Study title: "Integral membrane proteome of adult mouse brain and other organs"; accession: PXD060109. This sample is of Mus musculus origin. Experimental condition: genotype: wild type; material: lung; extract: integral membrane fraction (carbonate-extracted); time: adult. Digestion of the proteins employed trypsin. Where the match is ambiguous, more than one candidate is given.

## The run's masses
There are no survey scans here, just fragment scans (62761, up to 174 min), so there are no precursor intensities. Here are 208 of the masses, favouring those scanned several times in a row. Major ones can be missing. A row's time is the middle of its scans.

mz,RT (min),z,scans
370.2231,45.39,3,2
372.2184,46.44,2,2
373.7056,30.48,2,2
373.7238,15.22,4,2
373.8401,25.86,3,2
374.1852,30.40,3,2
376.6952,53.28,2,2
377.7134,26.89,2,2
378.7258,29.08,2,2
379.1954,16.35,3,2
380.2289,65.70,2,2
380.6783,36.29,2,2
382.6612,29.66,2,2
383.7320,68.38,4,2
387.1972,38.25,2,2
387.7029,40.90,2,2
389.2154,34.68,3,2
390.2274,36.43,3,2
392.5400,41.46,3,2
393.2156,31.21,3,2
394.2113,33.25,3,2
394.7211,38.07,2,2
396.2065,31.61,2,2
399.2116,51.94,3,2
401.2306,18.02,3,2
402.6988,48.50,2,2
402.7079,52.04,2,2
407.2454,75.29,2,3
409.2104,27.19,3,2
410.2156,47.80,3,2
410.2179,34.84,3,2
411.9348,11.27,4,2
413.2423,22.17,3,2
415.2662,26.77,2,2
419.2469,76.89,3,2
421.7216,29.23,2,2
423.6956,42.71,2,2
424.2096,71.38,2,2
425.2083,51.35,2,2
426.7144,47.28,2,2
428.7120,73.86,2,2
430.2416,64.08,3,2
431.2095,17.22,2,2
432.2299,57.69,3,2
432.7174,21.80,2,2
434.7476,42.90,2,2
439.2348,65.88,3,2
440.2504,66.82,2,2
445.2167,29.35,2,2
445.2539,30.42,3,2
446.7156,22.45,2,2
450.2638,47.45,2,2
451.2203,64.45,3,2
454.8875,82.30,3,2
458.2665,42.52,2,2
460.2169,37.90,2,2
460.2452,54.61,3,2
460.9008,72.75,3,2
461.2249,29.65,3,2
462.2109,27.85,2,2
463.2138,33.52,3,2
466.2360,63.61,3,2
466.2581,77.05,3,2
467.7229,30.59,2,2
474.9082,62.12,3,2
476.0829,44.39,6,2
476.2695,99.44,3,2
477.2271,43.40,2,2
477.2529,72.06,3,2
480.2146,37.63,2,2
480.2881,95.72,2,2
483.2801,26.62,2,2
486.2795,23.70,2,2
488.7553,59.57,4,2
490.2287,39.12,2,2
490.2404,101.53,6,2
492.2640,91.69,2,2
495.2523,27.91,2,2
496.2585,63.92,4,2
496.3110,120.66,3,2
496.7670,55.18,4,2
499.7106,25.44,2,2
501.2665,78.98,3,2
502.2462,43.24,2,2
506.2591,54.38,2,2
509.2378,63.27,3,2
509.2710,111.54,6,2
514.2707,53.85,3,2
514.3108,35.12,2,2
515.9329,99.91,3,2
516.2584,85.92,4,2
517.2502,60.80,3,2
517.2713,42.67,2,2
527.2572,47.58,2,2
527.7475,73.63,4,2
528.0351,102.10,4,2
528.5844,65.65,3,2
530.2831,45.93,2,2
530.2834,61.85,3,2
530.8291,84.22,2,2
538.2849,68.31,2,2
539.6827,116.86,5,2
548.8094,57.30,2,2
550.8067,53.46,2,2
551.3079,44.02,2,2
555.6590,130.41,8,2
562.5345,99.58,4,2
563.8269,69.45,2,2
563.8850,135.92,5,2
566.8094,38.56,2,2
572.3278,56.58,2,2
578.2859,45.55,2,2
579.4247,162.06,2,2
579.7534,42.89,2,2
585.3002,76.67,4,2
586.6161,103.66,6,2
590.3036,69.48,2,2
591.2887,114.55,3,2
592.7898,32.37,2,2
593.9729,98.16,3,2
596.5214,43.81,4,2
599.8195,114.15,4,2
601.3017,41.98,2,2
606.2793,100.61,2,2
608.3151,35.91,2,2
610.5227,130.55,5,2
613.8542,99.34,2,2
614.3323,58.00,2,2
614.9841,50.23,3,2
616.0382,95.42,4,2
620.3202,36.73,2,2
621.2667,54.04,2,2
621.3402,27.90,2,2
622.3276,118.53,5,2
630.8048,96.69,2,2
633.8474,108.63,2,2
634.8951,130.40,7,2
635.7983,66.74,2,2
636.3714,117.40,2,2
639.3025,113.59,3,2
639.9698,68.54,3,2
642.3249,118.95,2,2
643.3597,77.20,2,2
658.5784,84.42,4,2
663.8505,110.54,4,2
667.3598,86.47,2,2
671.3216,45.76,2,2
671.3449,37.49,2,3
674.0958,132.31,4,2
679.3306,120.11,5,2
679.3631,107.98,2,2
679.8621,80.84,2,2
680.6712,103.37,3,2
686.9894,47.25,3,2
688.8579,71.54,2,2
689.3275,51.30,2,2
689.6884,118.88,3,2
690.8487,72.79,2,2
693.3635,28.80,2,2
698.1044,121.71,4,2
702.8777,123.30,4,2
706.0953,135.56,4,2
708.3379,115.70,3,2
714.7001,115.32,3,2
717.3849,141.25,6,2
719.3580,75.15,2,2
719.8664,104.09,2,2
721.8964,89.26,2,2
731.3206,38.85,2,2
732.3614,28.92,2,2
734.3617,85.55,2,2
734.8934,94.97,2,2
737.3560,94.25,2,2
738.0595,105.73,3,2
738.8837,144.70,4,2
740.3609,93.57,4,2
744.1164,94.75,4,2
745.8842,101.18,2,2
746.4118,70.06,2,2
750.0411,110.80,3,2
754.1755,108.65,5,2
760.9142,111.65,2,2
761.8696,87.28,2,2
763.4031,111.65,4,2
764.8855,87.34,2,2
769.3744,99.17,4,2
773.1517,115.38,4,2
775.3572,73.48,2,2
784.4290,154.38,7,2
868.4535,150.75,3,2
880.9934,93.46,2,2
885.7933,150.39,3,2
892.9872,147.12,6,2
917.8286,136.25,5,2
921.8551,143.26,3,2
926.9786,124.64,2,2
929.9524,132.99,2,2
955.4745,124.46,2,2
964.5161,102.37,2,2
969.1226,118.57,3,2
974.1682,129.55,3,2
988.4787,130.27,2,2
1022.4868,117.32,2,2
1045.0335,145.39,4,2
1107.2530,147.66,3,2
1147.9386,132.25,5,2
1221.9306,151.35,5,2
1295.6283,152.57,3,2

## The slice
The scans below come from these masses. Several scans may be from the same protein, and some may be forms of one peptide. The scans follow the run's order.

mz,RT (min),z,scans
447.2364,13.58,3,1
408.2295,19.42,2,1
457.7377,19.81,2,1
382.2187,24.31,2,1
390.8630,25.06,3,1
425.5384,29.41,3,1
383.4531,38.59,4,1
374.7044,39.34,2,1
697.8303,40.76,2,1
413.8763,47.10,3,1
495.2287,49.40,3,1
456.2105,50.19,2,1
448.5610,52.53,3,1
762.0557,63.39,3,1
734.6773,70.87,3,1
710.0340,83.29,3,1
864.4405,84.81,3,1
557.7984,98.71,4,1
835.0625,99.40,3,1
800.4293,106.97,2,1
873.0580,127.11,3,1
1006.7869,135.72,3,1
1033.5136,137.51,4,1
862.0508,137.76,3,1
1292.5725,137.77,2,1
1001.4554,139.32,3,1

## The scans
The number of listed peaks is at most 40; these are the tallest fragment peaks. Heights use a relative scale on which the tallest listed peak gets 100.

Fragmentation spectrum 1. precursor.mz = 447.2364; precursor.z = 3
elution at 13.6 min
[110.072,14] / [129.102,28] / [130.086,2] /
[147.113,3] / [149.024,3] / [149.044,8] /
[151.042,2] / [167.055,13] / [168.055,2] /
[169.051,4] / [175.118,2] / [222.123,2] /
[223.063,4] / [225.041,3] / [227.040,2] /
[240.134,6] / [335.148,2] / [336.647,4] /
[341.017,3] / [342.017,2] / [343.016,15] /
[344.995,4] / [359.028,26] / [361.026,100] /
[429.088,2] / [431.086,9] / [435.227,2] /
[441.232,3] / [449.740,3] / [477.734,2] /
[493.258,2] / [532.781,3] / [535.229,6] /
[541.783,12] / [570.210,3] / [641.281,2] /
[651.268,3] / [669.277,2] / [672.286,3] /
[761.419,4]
Proposed sequence: EKPSHSEEIRK, probability 99%
Fragment ions:
  110.07 imm(H)
  129.10 y1-H2O
  130.09 y1-NH3
  147.11 y1
  240.13 b2-H2O
  441.23 parent-H2O+++
  449.74 y7++
  493.26 y8++
  532.78 y9-H2O++
  541.78 y9++
  761.42 y6

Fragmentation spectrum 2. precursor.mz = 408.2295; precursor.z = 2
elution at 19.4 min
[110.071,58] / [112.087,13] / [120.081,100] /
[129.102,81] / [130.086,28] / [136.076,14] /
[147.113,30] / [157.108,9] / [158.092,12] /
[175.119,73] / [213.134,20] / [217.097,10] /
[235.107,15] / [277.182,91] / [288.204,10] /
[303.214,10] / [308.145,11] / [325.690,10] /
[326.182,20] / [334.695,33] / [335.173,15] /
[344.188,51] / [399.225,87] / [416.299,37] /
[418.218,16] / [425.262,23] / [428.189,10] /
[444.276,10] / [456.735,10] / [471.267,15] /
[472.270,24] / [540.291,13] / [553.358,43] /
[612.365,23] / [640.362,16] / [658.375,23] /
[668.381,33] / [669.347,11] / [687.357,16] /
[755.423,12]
Proposed sequence: FRNPPGK, probability 65%
Fragment ions:
  112.09 imm(R-NH3)
  120.08 imm(F)
  129.10 y1-H2O
  130.09 y1-NH3
  147.11 y1
  326.18 y6-NH3++
  334.70 y6++
  335.17 b6++
  399.23 parent-H2O++
  418.22 b3
  668.38 y6
  669.35 b6

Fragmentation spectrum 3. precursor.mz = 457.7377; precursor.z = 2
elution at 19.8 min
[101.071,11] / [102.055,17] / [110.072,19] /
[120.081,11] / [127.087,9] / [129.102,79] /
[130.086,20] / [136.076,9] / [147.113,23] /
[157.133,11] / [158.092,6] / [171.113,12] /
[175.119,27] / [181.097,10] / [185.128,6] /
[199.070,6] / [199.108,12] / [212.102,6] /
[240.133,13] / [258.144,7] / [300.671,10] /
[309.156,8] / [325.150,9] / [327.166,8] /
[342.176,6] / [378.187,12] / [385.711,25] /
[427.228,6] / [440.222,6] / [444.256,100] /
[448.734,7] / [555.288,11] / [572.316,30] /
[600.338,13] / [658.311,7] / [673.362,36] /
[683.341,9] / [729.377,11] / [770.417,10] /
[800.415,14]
Proposed sequence: SGPTQPTAR, probability 99%
Fragment ions:
  101.07 imm(Q)
  158.09 y1-NH3
  171.11 int. PT-CO
  175.12 y1
  181.10 int. PT-H2O
  199.11 int. PT
  309.16 int. PTQ-H2O
  325.15 b4-H2O
  327.17 int. PTQ
  385.71 y7++
  427.23 y4-NH3
  444.26 y4
  448.73 parent-H2O++
  555.29 y5-NH3
  572.32 y5
  673.36 y6
  770.42 y7

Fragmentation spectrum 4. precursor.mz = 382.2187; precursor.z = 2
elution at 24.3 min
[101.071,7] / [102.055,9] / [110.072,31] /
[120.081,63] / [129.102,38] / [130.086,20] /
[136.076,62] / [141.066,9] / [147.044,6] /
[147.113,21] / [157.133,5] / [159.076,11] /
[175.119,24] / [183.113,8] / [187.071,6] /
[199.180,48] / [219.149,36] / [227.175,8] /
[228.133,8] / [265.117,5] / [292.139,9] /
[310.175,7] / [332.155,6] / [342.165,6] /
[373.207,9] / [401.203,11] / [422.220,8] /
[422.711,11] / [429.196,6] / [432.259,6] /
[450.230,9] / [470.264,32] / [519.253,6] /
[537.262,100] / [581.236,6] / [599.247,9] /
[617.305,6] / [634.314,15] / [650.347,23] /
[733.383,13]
Proposed sequence: IISTSSR, probability 75%; or LLSTSSR, probability 10%; or LISTSSR, probability 10%
These differ only by I and L, which have the same mass.
Fragment ions (top candidate):
  175.12 y1
  199.18 a2
  227.18 b2
  332.16 y3-NH3
  450.23 y4
  519.25 y5-H2O
  537.26 y5
  650.35 y6

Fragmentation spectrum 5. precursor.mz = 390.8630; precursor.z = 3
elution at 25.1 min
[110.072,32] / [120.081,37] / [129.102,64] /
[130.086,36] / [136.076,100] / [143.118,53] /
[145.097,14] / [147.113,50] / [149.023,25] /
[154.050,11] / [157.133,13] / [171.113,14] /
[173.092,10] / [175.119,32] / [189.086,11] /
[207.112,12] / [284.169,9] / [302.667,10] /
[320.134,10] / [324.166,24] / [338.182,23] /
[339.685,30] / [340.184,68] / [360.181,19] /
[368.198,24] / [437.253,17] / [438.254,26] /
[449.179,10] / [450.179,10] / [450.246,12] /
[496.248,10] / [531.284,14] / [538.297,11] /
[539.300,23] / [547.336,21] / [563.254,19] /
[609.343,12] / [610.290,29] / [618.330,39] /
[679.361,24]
Proposed sequence: unidentified

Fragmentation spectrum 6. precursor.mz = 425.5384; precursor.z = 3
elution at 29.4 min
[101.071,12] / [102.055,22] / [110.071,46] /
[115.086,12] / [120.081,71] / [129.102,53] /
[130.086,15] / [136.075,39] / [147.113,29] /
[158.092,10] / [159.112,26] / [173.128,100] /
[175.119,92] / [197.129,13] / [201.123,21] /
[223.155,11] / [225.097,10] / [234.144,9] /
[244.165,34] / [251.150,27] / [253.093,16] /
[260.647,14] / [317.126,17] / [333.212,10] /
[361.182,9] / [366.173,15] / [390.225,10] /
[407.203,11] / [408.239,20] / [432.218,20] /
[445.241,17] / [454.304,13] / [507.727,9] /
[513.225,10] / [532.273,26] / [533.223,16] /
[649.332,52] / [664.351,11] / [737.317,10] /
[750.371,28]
Proposed sequence: FIHDQ[+0.9840]TSSNPK, probability 95%
Fragment ions:
  110.07 imm(H)
  120.08 imm(F)
  129.10 y1-H2O
  130.09 y1-NH3
  147.11 y1
  244.17 y2
  445.24 y4
  507.73 y9++
  532.27 y5

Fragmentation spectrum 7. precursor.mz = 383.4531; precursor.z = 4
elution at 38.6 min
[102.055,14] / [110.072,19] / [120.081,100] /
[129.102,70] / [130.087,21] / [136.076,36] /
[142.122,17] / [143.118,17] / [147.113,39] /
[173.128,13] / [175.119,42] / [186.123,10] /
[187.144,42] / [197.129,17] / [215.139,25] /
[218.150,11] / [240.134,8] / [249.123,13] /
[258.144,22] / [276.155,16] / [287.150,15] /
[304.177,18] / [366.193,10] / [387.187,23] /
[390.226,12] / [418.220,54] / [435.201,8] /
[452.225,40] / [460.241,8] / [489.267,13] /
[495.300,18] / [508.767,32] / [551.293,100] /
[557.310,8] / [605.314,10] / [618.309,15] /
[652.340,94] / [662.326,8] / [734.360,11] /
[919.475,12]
Proposed sequence: FRNPPGKESLEEK, probability 99%
Fragment ions:
  102.06 imm(E)
  120.08 imm(F)
  129.10 y1-H2O
  130.09 y1-NH3
  147.11 y1
  258.14 y2-H2O
  276.16 y2
  287.15 b2-NH3
  304.18 b2
  387.19 y3-H2O
  390.23 a3
  418.22 b3
  460.24 y8++
  508.77 y9++
  605.31 y5
  734.36 y6
  919.48 y8

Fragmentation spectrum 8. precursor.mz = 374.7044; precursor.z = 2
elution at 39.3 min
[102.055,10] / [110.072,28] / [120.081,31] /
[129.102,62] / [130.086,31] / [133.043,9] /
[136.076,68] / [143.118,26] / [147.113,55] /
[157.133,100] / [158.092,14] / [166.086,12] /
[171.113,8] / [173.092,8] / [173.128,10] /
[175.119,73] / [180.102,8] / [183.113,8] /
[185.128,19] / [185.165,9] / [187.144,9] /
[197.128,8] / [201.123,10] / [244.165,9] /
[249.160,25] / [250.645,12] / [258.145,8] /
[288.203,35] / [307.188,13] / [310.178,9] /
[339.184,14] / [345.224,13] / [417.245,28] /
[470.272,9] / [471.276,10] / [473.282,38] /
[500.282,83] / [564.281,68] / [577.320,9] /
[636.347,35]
Proposed sequence: ALSMQAK, probability 40%
Fragment ions:
  129.10 y1-H2O
  130.09 y1-NH3
  147.11 y1
  157.13 a2
  185.13 b2
  201.12 y2-NH3
  244.17 a3
  339.18 y6++
  564.28 y5

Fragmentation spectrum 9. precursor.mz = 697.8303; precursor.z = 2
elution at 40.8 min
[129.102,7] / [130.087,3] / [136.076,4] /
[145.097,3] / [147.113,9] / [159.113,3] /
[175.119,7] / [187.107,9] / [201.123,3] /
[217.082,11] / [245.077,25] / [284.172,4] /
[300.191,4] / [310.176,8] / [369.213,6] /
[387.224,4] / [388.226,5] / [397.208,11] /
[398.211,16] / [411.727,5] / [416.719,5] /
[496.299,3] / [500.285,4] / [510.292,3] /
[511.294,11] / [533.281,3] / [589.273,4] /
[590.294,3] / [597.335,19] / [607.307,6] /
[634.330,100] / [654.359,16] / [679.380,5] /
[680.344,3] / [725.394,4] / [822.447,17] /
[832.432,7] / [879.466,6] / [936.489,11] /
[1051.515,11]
Proposed sequence: DEVDGGPAGPPGGAAK, probability 99%
Fragment ions:
  129.10 y1-H2O
  130.09 y1-NH3
  147.11 y1
  201.12 y2-NH3
  217.08 a2
  245.08 b2
  411.73 y10++
  500.29 y6
  597.34 y7
  654.36 y8
  725.39 y9
  822.45 y10
  879.47 y11
  936.49 y12
  1051.52 y13

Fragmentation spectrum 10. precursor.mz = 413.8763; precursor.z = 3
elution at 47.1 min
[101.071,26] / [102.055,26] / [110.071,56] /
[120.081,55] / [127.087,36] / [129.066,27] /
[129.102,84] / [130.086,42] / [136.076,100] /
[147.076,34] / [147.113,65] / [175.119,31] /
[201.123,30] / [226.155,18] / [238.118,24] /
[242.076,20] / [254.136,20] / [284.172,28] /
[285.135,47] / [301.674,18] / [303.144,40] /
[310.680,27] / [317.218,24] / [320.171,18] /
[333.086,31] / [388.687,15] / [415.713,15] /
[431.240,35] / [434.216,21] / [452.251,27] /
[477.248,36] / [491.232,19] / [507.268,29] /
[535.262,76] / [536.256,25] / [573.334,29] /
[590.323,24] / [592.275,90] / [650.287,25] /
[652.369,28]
Proposed sequence: YRNTLDC[+57.0215]GLK, probability 99%
Fragment ions:
  129.10 y1-H2O
  130.09 y1-NH3
  136.08 imm(Y)
  147.11 y1
  303.14 b2-NH3
  317.22 y3
  320.17 b2
  333.09 int. DC[+57.0215]G
  434.22 b3
  477.25 y4
  507.27 a4
  535.26 b4
  592.28 y5

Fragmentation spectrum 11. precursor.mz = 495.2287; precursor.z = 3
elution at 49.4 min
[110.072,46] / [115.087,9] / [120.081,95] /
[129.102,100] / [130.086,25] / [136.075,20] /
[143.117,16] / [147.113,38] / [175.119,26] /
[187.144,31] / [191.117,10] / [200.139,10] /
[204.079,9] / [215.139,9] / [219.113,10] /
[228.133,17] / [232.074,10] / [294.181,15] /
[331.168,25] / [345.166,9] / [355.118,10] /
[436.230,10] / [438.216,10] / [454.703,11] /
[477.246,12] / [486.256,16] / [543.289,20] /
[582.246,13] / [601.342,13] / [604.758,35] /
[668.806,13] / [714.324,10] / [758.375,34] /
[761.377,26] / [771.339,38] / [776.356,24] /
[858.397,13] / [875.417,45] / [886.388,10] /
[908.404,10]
Proposed sequence: FKANDHGYDNFR, probability 99%
Fragment ions:
  110.07 imm(H)
  120.08 imm(F)
  136.08 imm(Y)
  175.12 y1
  436.23 y3
  454.70 y7++
  604.76 y10++
  668.81 y11++
  714.32 y5
  771.34 y6
  908.40 y7

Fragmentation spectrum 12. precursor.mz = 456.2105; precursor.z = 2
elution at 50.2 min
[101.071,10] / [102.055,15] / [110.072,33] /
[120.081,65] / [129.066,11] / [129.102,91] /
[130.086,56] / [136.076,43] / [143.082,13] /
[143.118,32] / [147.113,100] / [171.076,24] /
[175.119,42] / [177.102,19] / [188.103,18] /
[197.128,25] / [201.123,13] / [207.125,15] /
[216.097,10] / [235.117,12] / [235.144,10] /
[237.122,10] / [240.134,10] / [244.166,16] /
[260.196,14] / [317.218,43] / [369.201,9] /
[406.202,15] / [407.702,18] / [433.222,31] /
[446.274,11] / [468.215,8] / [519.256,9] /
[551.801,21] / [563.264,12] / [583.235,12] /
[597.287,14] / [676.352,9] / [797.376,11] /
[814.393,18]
Proposed sequence: NTLDC[+47.9847]GLK, probability 90%
Fragment ions:
  129.10 y1-H2O
  130.09 y1-NH3
  147.11 y1
  188.10 a2
  216.10 b2
  260.20 y2
  317.22 y3
  468.22 y4
  583.24 y5
  797.38 y7

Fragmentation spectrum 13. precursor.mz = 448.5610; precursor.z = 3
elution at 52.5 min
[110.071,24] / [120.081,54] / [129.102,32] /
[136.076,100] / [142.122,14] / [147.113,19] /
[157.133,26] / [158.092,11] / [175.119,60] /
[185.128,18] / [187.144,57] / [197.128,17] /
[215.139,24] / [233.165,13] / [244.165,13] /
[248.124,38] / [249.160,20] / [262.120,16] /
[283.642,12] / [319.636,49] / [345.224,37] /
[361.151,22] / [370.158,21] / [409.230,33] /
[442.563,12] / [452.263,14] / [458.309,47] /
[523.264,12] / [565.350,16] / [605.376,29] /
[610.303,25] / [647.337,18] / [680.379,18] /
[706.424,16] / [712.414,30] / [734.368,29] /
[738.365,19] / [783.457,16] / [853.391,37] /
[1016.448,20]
Proposed sequence: LTLYDQSNPHR, probability 99%
Fragment ions:
  110.07 imm(H)
  136.08 imm(Y)
  158.09 y1-NH3
  175.12 y1
  187.14 a2
  197.13 b2-H2O
  215.14 b2
  409.23 y3
  442.56 parent-H2O+++
  523.26 y4
  610.30 y5
  734.37 b6
  738.37 y6
  853.39 y7
  1016.45 y8

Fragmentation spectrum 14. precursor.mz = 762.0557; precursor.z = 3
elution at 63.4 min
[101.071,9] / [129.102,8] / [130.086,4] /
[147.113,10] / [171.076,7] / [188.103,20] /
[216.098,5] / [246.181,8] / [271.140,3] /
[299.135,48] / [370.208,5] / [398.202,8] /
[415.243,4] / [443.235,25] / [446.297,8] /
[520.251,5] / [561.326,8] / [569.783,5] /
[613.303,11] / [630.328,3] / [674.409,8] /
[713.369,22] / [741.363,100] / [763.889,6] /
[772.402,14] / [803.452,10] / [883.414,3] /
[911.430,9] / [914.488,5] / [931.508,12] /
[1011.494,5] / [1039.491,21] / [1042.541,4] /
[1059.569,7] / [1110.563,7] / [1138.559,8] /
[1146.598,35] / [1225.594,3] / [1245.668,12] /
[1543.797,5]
Proposed sequence: no confident match

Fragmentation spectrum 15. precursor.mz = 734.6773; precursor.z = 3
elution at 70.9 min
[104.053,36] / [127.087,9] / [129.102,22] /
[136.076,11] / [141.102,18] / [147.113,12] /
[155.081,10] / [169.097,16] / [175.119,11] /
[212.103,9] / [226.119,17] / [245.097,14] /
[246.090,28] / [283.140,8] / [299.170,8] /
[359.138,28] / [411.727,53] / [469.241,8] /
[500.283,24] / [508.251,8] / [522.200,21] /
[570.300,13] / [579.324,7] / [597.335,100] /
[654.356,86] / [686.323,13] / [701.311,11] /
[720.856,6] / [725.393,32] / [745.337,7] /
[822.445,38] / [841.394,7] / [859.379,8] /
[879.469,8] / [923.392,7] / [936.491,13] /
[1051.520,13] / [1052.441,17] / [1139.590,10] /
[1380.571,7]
Compared with scan 9, the neutral mass is about 807.36 Da heavier. The peaks in common include scan 9's y7, y8, y9, y10, y10++, y11, y12 and y13. Moved by the same mass: scan 9's b2 to 1052.44 (b9 here).
Proposed sequence: [+42.0106]-AMNYSAKDEVDGGPAGPPGGAAK, probability 99%
Fragment ions:
  104.05 imm(M)
  127.09 int. GP-CO
  129.10 y1-H2O
  136.08 imm(Y)
  141.10 int. PA-CO
  147.11 y1
  155.08 int. GP
  169.10 int. PA
  212.10 int. GGP
  226.12 int. GPA
  245.10 b2
  246.09 int. MN
  283.14 int. GGPA
  299.17 y7++
  359.14 b3
  411.73 y10++
  500.28 y6
  522.20 b4
  597.34 y7
  654.36 y8
  725.39 y9
  822.45 y10
  879.47 y11
  923.39 b8
  936.49 y12
  1051.52 y13
  1052.44 b9
  1380.57 b13

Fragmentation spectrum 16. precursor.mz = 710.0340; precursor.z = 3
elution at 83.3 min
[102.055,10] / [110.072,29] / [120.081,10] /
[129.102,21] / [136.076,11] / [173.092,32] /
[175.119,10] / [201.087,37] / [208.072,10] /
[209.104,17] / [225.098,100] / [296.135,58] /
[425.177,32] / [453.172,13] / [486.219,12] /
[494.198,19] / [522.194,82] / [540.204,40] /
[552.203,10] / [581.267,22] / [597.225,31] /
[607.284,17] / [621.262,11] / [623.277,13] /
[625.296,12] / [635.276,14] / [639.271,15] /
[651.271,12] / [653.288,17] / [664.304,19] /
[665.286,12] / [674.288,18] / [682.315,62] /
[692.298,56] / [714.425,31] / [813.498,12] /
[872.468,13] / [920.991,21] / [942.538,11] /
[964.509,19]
Proposed sequence: AESPSVQTEEKEVGLLQQR, probability 90%
Fragment ions:
  102.06 imm(E)
  173.09 a2
  175.12 y1
  201.09 b2
  714.43 y6
  813.50 y7
  872.47 y15++
  920.99 y16++
  942.54 y8
  964.51 y17++

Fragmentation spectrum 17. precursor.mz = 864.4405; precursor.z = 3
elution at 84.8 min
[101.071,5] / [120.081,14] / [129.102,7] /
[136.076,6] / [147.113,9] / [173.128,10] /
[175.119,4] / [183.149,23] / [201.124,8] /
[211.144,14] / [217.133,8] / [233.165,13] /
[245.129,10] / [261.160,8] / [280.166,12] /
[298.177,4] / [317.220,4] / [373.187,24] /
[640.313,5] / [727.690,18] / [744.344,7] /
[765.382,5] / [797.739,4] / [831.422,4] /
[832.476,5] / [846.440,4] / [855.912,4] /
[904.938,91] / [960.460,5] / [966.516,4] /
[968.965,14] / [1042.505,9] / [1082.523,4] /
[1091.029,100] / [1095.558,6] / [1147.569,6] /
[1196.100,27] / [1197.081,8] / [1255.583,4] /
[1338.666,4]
Proposed sequence: VTPLPFQPQATRPPTSEGPC[+57.0215]TGPR, probability 90%
Fragment ions:
  101.07 imm(Q)
  120.08 imm(F)
  173.13 a2
  175.12 y1
  183.15 int. PL-CO
  201.12 b2
  211.14 int. PL
  217.13 int. PF-CO
  245.13 int. PF
  280.17 b3-H2O
  298.18 b3
  373.19 int. PFQ
  744.34 y7
  765.38 y21+++
  797.74 y22+++
  831.42 y23+++
  904.94 y17++
  960.46 y18-NH3++
  968.97 y18++
  1042.51 y19++
  1082.52 y20-NH3++
  1091.03 y20++
  1147.57 y21++
  1196.10 y22++
  1255.58 y12

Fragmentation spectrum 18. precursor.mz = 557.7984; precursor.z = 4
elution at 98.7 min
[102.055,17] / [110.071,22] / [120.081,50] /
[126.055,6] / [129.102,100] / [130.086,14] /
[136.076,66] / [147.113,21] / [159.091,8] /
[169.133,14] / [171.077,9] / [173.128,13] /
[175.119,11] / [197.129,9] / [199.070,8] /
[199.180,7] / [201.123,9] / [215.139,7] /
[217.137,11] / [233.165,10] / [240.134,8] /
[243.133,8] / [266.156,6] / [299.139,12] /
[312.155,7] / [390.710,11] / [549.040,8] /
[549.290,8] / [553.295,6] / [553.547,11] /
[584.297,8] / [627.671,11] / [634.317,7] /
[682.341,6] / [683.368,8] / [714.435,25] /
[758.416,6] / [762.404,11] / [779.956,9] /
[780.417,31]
Proposed sequence: ESLEEKFKDTIKPVNWHK, probability 60%
Fragment ions:
  102.06 a1
  110.07 imm(H)
  120.08 imm(F)
  129.10 y1-H2O
  130.09 y1-NH3
  147.11 y1
  159.09 imm(W)
  199.07 b2-H2O
  312.16 b3-H2O
  390.71 y6++
  553.30 parent-H2O++++
  553.55 parent-NH3++++
  584.30 y4
  683.37 y5
  780.42 y6

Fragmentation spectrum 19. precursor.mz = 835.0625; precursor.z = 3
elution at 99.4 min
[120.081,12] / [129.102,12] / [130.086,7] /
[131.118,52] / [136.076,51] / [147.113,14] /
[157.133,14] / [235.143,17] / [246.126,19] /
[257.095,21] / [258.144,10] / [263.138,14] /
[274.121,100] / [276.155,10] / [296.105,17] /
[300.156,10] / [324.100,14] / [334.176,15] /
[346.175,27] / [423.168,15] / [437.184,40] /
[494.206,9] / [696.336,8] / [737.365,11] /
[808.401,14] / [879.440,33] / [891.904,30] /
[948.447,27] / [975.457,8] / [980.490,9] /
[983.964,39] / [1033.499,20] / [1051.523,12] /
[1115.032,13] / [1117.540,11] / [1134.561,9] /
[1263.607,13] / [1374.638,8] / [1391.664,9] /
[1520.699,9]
Proposed sequence: not identified

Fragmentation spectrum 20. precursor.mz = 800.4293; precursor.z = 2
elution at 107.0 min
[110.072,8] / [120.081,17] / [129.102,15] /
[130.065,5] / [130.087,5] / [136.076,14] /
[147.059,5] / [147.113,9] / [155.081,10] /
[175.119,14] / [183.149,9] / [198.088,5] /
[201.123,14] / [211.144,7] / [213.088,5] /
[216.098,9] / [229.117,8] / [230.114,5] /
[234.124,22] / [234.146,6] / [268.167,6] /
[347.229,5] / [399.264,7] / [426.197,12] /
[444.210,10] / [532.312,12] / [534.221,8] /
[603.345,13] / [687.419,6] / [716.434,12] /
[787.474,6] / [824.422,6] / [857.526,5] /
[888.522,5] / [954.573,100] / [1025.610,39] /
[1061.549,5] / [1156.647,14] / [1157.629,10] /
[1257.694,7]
Proposed sequence: DLNTMAPGLTIQAVR, probability 99%
Fragment ions:
  155.08 int. PG
  175.12 y1
  198.09 int. NT-H2O
  201.12 a2
  216.10 int. NT
  229.12 b2
  268.17 int. PGL
  426.20 b4-H2O
  444.21 b4
  687.42 y6
  857.53 y8
  954.57 y9
  1025.61 y10
  1156.65 y11
  1257.69 y12

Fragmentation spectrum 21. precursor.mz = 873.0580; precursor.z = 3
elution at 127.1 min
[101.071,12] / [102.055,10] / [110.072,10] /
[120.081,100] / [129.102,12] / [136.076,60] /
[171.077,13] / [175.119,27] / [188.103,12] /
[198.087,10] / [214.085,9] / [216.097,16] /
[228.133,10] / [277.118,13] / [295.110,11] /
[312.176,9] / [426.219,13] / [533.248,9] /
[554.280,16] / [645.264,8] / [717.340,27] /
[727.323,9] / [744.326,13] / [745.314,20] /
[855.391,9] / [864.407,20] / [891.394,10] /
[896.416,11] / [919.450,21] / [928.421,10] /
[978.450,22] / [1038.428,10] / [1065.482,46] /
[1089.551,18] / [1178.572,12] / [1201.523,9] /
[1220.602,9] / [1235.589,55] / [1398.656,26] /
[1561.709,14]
Proposed sequence: QSFEGNVFM[+15.9949]YYGLSNFYQNHR, probability 99%
Fragment ions:
  101.07 a1
  102.06 imm(E)
  110.07 imm(H)
  120.08 imm(F)
  136.08 imm(Y)
  175.12 y1
  188.10 a2
  198.09 b2-H2O
  216.10 b2
  277.12 int. FE
  295.11 int. FM[+15.9949]
  312.18 y2
  426.22 y3
  533.25 y8++
  554.28 y4
  645.26 b6-H2O
  717.34 y5
  744.33 b7-H2O
  745.31 b7-NH3
  864.41 y6
  891.39 b8-H2O
  896.42 y14-CH4SO++
  928.42 y14++
  978.45 y7
  1038.43 b9-H2O
  1065.48 y8
  1178.57 y9
  1201.52 y19++
  1235.59 y10
  1398.66 y11
  1561.71 y12

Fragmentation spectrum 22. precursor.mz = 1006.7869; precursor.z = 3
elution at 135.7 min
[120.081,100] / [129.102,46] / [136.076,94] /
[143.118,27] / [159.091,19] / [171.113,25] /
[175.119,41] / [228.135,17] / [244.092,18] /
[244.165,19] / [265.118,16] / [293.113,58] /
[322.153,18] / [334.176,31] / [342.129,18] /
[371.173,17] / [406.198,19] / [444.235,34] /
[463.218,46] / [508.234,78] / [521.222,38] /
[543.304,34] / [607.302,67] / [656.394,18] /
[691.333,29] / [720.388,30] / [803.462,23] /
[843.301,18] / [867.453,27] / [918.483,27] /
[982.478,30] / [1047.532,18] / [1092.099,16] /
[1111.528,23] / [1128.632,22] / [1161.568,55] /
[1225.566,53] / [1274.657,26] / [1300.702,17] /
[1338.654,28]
Proposed sequence: AVYELDPEDESNNGFINEDFIVWM[+15.9949]R, probability 99%
Fragment ions:
  120.08 imm(F)
  136.08 imm(Y)
  143.12 a2
  159.09 imm(W)
  171.11 b2
  175.12 y1
  228.14 int. IN
  244.09 int. NE
  265.12 int. YE-CO
  293.11 int. YE
  322.15 y2
  334.18 b3
  342.13 int. DPE
  406.20 int. YEL
  444.24 y3-CH4SO
  463.22 b4
  508.23 y3
  521.22 int. YELD
  543.30 y4-CH4SO
  607.30 y4
  691.33 b6
  720.39 y5
  803.46 y6-CH4SO
  867.45 y6
  918.48 y7-CH4SO
  982.48 y7
  1047.53 y8-CH4SO
  1111.53 y8
  1161.57 y9-CH4SO
  1225.57 y9
  1274.66 y10-CH4SO
  1338.65 y10

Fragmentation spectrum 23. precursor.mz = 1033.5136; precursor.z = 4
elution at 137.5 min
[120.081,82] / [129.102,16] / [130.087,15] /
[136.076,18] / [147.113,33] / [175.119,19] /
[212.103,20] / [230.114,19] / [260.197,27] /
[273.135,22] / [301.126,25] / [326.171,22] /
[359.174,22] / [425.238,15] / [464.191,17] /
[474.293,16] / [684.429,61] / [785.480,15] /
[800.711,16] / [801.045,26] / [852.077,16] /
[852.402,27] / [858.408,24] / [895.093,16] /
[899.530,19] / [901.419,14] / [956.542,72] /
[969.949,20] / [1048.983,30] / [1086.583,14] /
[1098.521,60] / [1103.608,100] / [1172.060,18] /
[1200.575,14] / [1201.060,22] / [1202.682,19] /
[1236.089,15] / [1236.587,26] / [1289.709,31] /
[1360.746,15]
Proposed sequence: NWYQGDNHNKPM[+15.9949]NPLITGVFGATAGAASVFGNTPLDVIK, probability 99%
Fragment ions:
  120.08 imm(F)
  129.10 y1-H2O
  130.09 y1-NH3
  136.08 imm(Y)
  147.11 y1
  212.10 int. NP
  230.11 int. GAT
  260.20 y2
  273.14 a2
  301.13 b2
  326.17 int. PLD
  425.24 int. PLDV
  464.19 b3
  474.29 y4
  684.43 y6
  785.48 y7
  800.71 b21+++
  801.05 b21+++ M+1
  956.54 y9
  969.95 b16++
  1048.98 b18++
  1086.58 y10-NH3
  1098.52 b19++
  1103.61 y10
  1172.06 b20++
  1202.68 y11
  1236.09 b22++
  1236.59 b22++ M+1
  1289.71 y12
  1360.75 y13

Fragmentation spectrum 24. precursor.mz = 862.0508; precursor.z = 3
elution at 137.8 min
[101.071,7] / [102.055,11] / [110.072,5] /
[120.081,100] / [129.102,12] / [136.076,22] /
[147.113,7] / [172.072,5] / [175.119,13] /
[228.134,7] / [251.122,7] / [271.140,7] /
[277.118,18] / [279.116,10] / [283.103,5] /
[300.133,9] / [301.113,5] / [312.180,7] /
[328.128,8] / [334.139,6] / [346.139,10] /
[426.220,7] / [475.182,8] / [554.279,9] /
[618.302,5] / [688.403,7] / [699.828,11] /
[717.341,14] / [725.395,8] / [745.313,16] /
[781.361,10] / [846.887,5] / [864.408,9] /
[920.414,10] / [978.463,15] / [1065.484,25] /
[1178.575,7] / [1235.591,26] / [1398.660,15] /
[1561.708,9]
Relative to scan 21, this peptide measures about 33.02 Da lighter. Recurring here: scan 21's y5, y6, y7, y8, y9, y10, y11 and y12.
Proposed sequence: [-17.0265]-QSFEGNVFMYYGLSNFYQNHR, probability 99%
Fragment ions:
  101.07 imm(Q)
  102.06 imm(E)
  110.07 imm(H)
  120.08 imm(F)
  136.08 imm(Y)
  172.07 int. GN
  175.12 y1
  251.12 int. FM-CO
  271.14 int. GNV
  277.12 int. FE
  279.12 int. FM
  283.10 int. EGN-H2O
  301.11 int. EGN
  312.18 y2
  328.13 b3-H2O
  334.14 int. FEG
  346.14 b3
  426.22 y3
  475.18 b4
  554.28 y4
  618.30 y10++
  699.83 y11++
  717.34 y5
  745.31 b7
  781.36 y12++
  846.89 y13++
  864.41 y6
  920.41 y14++
  978.46 y7
  1065.48 y8
  1178.58 y9
  1235.59 y10
  1398.66 y11
  1561.71 y12

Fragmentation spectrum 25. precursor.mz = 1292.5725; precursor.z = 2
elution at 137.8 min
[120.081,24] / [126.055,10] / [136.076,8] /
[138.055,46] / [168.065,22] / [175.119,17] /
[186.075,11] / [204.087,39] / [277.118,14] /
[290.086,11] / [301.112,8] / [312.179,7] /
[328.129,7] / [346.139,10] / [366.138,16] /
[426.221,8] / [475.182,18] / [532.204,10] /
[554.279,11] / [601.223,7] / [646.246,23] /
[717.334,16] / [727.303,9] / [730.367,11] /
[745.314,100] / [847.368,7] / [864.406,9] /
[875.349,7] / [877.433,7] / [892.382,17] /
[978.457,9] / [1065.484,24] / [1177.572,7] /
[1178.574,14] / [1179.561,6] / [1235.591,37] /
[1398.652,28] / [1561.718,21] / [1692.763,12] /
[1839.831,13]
Same neutral mass as scan 24, at another charge and at about the same time. The peaks in common include that scan's y4, y6, y7, y8, y9, y10, y11 and y12.
Proposed sequence: [-17.0265]-QSFEGNVFMYYGLSNFYQNHR, probability 99%
Fragment ions:
  120.08 imm(F)
  136.08 imm(Y)
  175.12 y1
  277.12 int. FE
  301.11 int. EGN
  312.18 y2
  328.13 b3-H2O
  346.14 b3
  426.22 y3
  475.18 b4
  532.20 b5
  554.28 y4
  646.25 b6
  727.30 b7-H2O
  745.31 b7
  864.41 y6
  875.35 b8-NH3
  892.38 b8
  978.46 y7
  1065.48 y8
  1178.57 y9
  1235.59 y10
  1398.65 y11
  1561.72 y12
  1692.76 y13
  1839.83 y14

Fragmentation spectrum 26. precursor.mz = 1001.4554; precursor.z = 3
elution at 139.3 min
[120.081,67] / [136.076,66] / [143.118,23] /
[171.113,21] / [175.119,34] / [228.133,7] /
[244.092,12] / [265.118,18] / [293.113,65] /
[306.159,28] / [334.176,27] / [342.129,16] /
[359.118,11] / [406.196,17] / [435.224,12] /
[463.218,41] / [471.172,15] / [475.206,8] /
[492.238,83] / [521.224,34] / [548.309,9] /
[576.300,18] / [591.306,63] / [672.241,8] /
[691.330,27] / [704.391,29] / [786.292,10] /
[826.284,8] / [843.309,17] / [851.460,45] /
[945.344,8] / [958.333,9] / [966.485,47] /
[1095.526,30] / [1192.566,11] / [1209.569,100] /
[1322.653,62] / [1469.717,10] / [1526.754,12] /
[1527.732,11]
Relative to scan 22, the neutral mass is about 15.99 Da lighter. Recurring here: scan 22's b2, b3, b4, b6 and y1. Shifted by that mass: that scan's y2 to 306.16, y3 to 492.24, y4 to 591.31, y5 to 704.39, y6 to 851.46.
Proposed sequence: AVYELDPEDESNNGFINEDFIVWMR, probability 99%
Fragment ions:
  120.08 imm(F)
  136.08 imm(Y)
  143.12 a2
  171.11 b2
  175.12 y1
  228.13 int. IN
  244.09 int. NE
  265.12 int. YE-CO
  293.11 int. YE
  306.16 y2
  334.18 b3
  342.13 int. DPE
  359.12 int. NED
  406.20 int. YEL
  435.22 a4
  463.22 b4
  471.17 int. PEDE
  492.24 y3
  521.22 int. YELD
  548.31 a5
  576.30 b5
  591.31 y4
  691.33 b6
  704.39 y5
  851.46 y6
  966.49 y7
  1095.53 y8
  1209.57 y9
  1322.65 y10
  1469.72 y11
  1526.75 y12

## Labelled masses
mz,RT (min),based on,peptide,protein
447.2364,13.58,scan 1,EKPSHSEEIRK,Ccpg1
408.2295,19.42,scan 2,FRNPPGK (uncertain),"Tmem30a, if the peptide is right"
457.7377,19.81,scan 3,SGPTQPTAR,Map1s
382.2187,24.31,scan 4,IISTSSR (I or L uncertain),Bscl2 (or a close relative)
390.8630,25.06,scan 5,no label,-
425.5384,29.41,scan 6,FIHDQ[+0.9840]TSSNPK,Slc25a1
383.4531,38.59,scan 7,FRNPPGKESLEEK,Tmem30a
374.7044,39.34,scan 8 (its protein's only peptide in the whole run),ALSMQAK (only a guess),"Nr5a1, if the peptide is right (rests on one peptide)"
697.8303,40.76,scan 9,DEVDGGPAGPPGGAAK,Tmem30a
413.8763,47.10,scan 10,YRNTLDC[+57.0215]GLK,Slc25a1
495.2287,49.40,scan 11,FKANDHGYDNFR,Ednrb
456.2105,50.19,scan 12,NTLDC[+47.9847]GLK,Slc25a1
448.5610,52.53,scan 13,LTLYDQSNPHR,Ednrb
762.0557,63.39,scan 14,no label,-
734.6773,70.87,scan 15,[+42.0106]-AMNYSAKDEVDGGPAGPPGGAAK,Tmem30a
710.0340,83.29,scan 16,AESPSVQTEEKEVGLLQQR,Ccpg1
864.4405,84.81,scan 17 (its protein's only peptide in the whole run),VTPLPFQPQATRPPTSEGPC[+57.0215]TGPR,Epb41l2 (rests on one peptide)
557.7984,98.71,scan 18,ESLEEKFKDTIKPVNWHK (uncertain),"Tmem30a, if the peptide is right"
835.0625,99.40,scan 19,no label,-
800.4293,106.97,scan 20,DLNTMAPGLTIQAVR,Erlin1
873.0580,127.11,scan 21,QSFEGNVFM[+15.9949]YYGLSNFYQNHR,Tmem30a
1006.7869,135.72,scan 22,AVYELDPEDESNNGFINEDFIVWM[+15.9949]R,Tmem30a
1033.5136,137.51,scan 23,NWYQGDNHNKPM[+15.9949]NPLITGVFGATAGAASVFGNTPLDVIK,Slc25a1
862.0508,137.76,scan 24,[-17.0265]-QSFEGNVFMYYGLSNFYQNHR,Tmem30a
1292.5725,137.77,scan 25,[-17.0265]-QSFEGNVFMYYGLSNFYQNHR,Tmem30a
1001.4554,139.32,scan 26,AVYELDPEDESNNGFINEDFIVWMR,Tmem30a

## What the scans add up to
- Scans 1 and 16: 2 peptides of Cell cycle progression protein 1 (Ccpg1, Q640L3). These scans cover residues 411-429 and 595-605 of its 753 residues.
- Scans 6, 10, 12 and 23: 4 peptides of Tricarboxylate transport protein, mitochondrial (Slc25a1, Q8JZU2). These scans cover residues 150-160, 207-245 and 256-265 of its 311 residues.
- Scans 7, 9, 15, 21, 22, 24, 25 and 26: 5 peptides of Cell cycle control protein 50A (Tmem30a, Q8VEK0). These scans cover residues 2-24, 112-132, 216-228 and 241-265 of its 364 residues. Scans 2 and 18 may belong here too.
- Scans 11 and 13: 2 peptides of Endothelin receptor type B (Ednrb, P48302). These scans cover residues 347-357 and 423-434 of its 442 residues.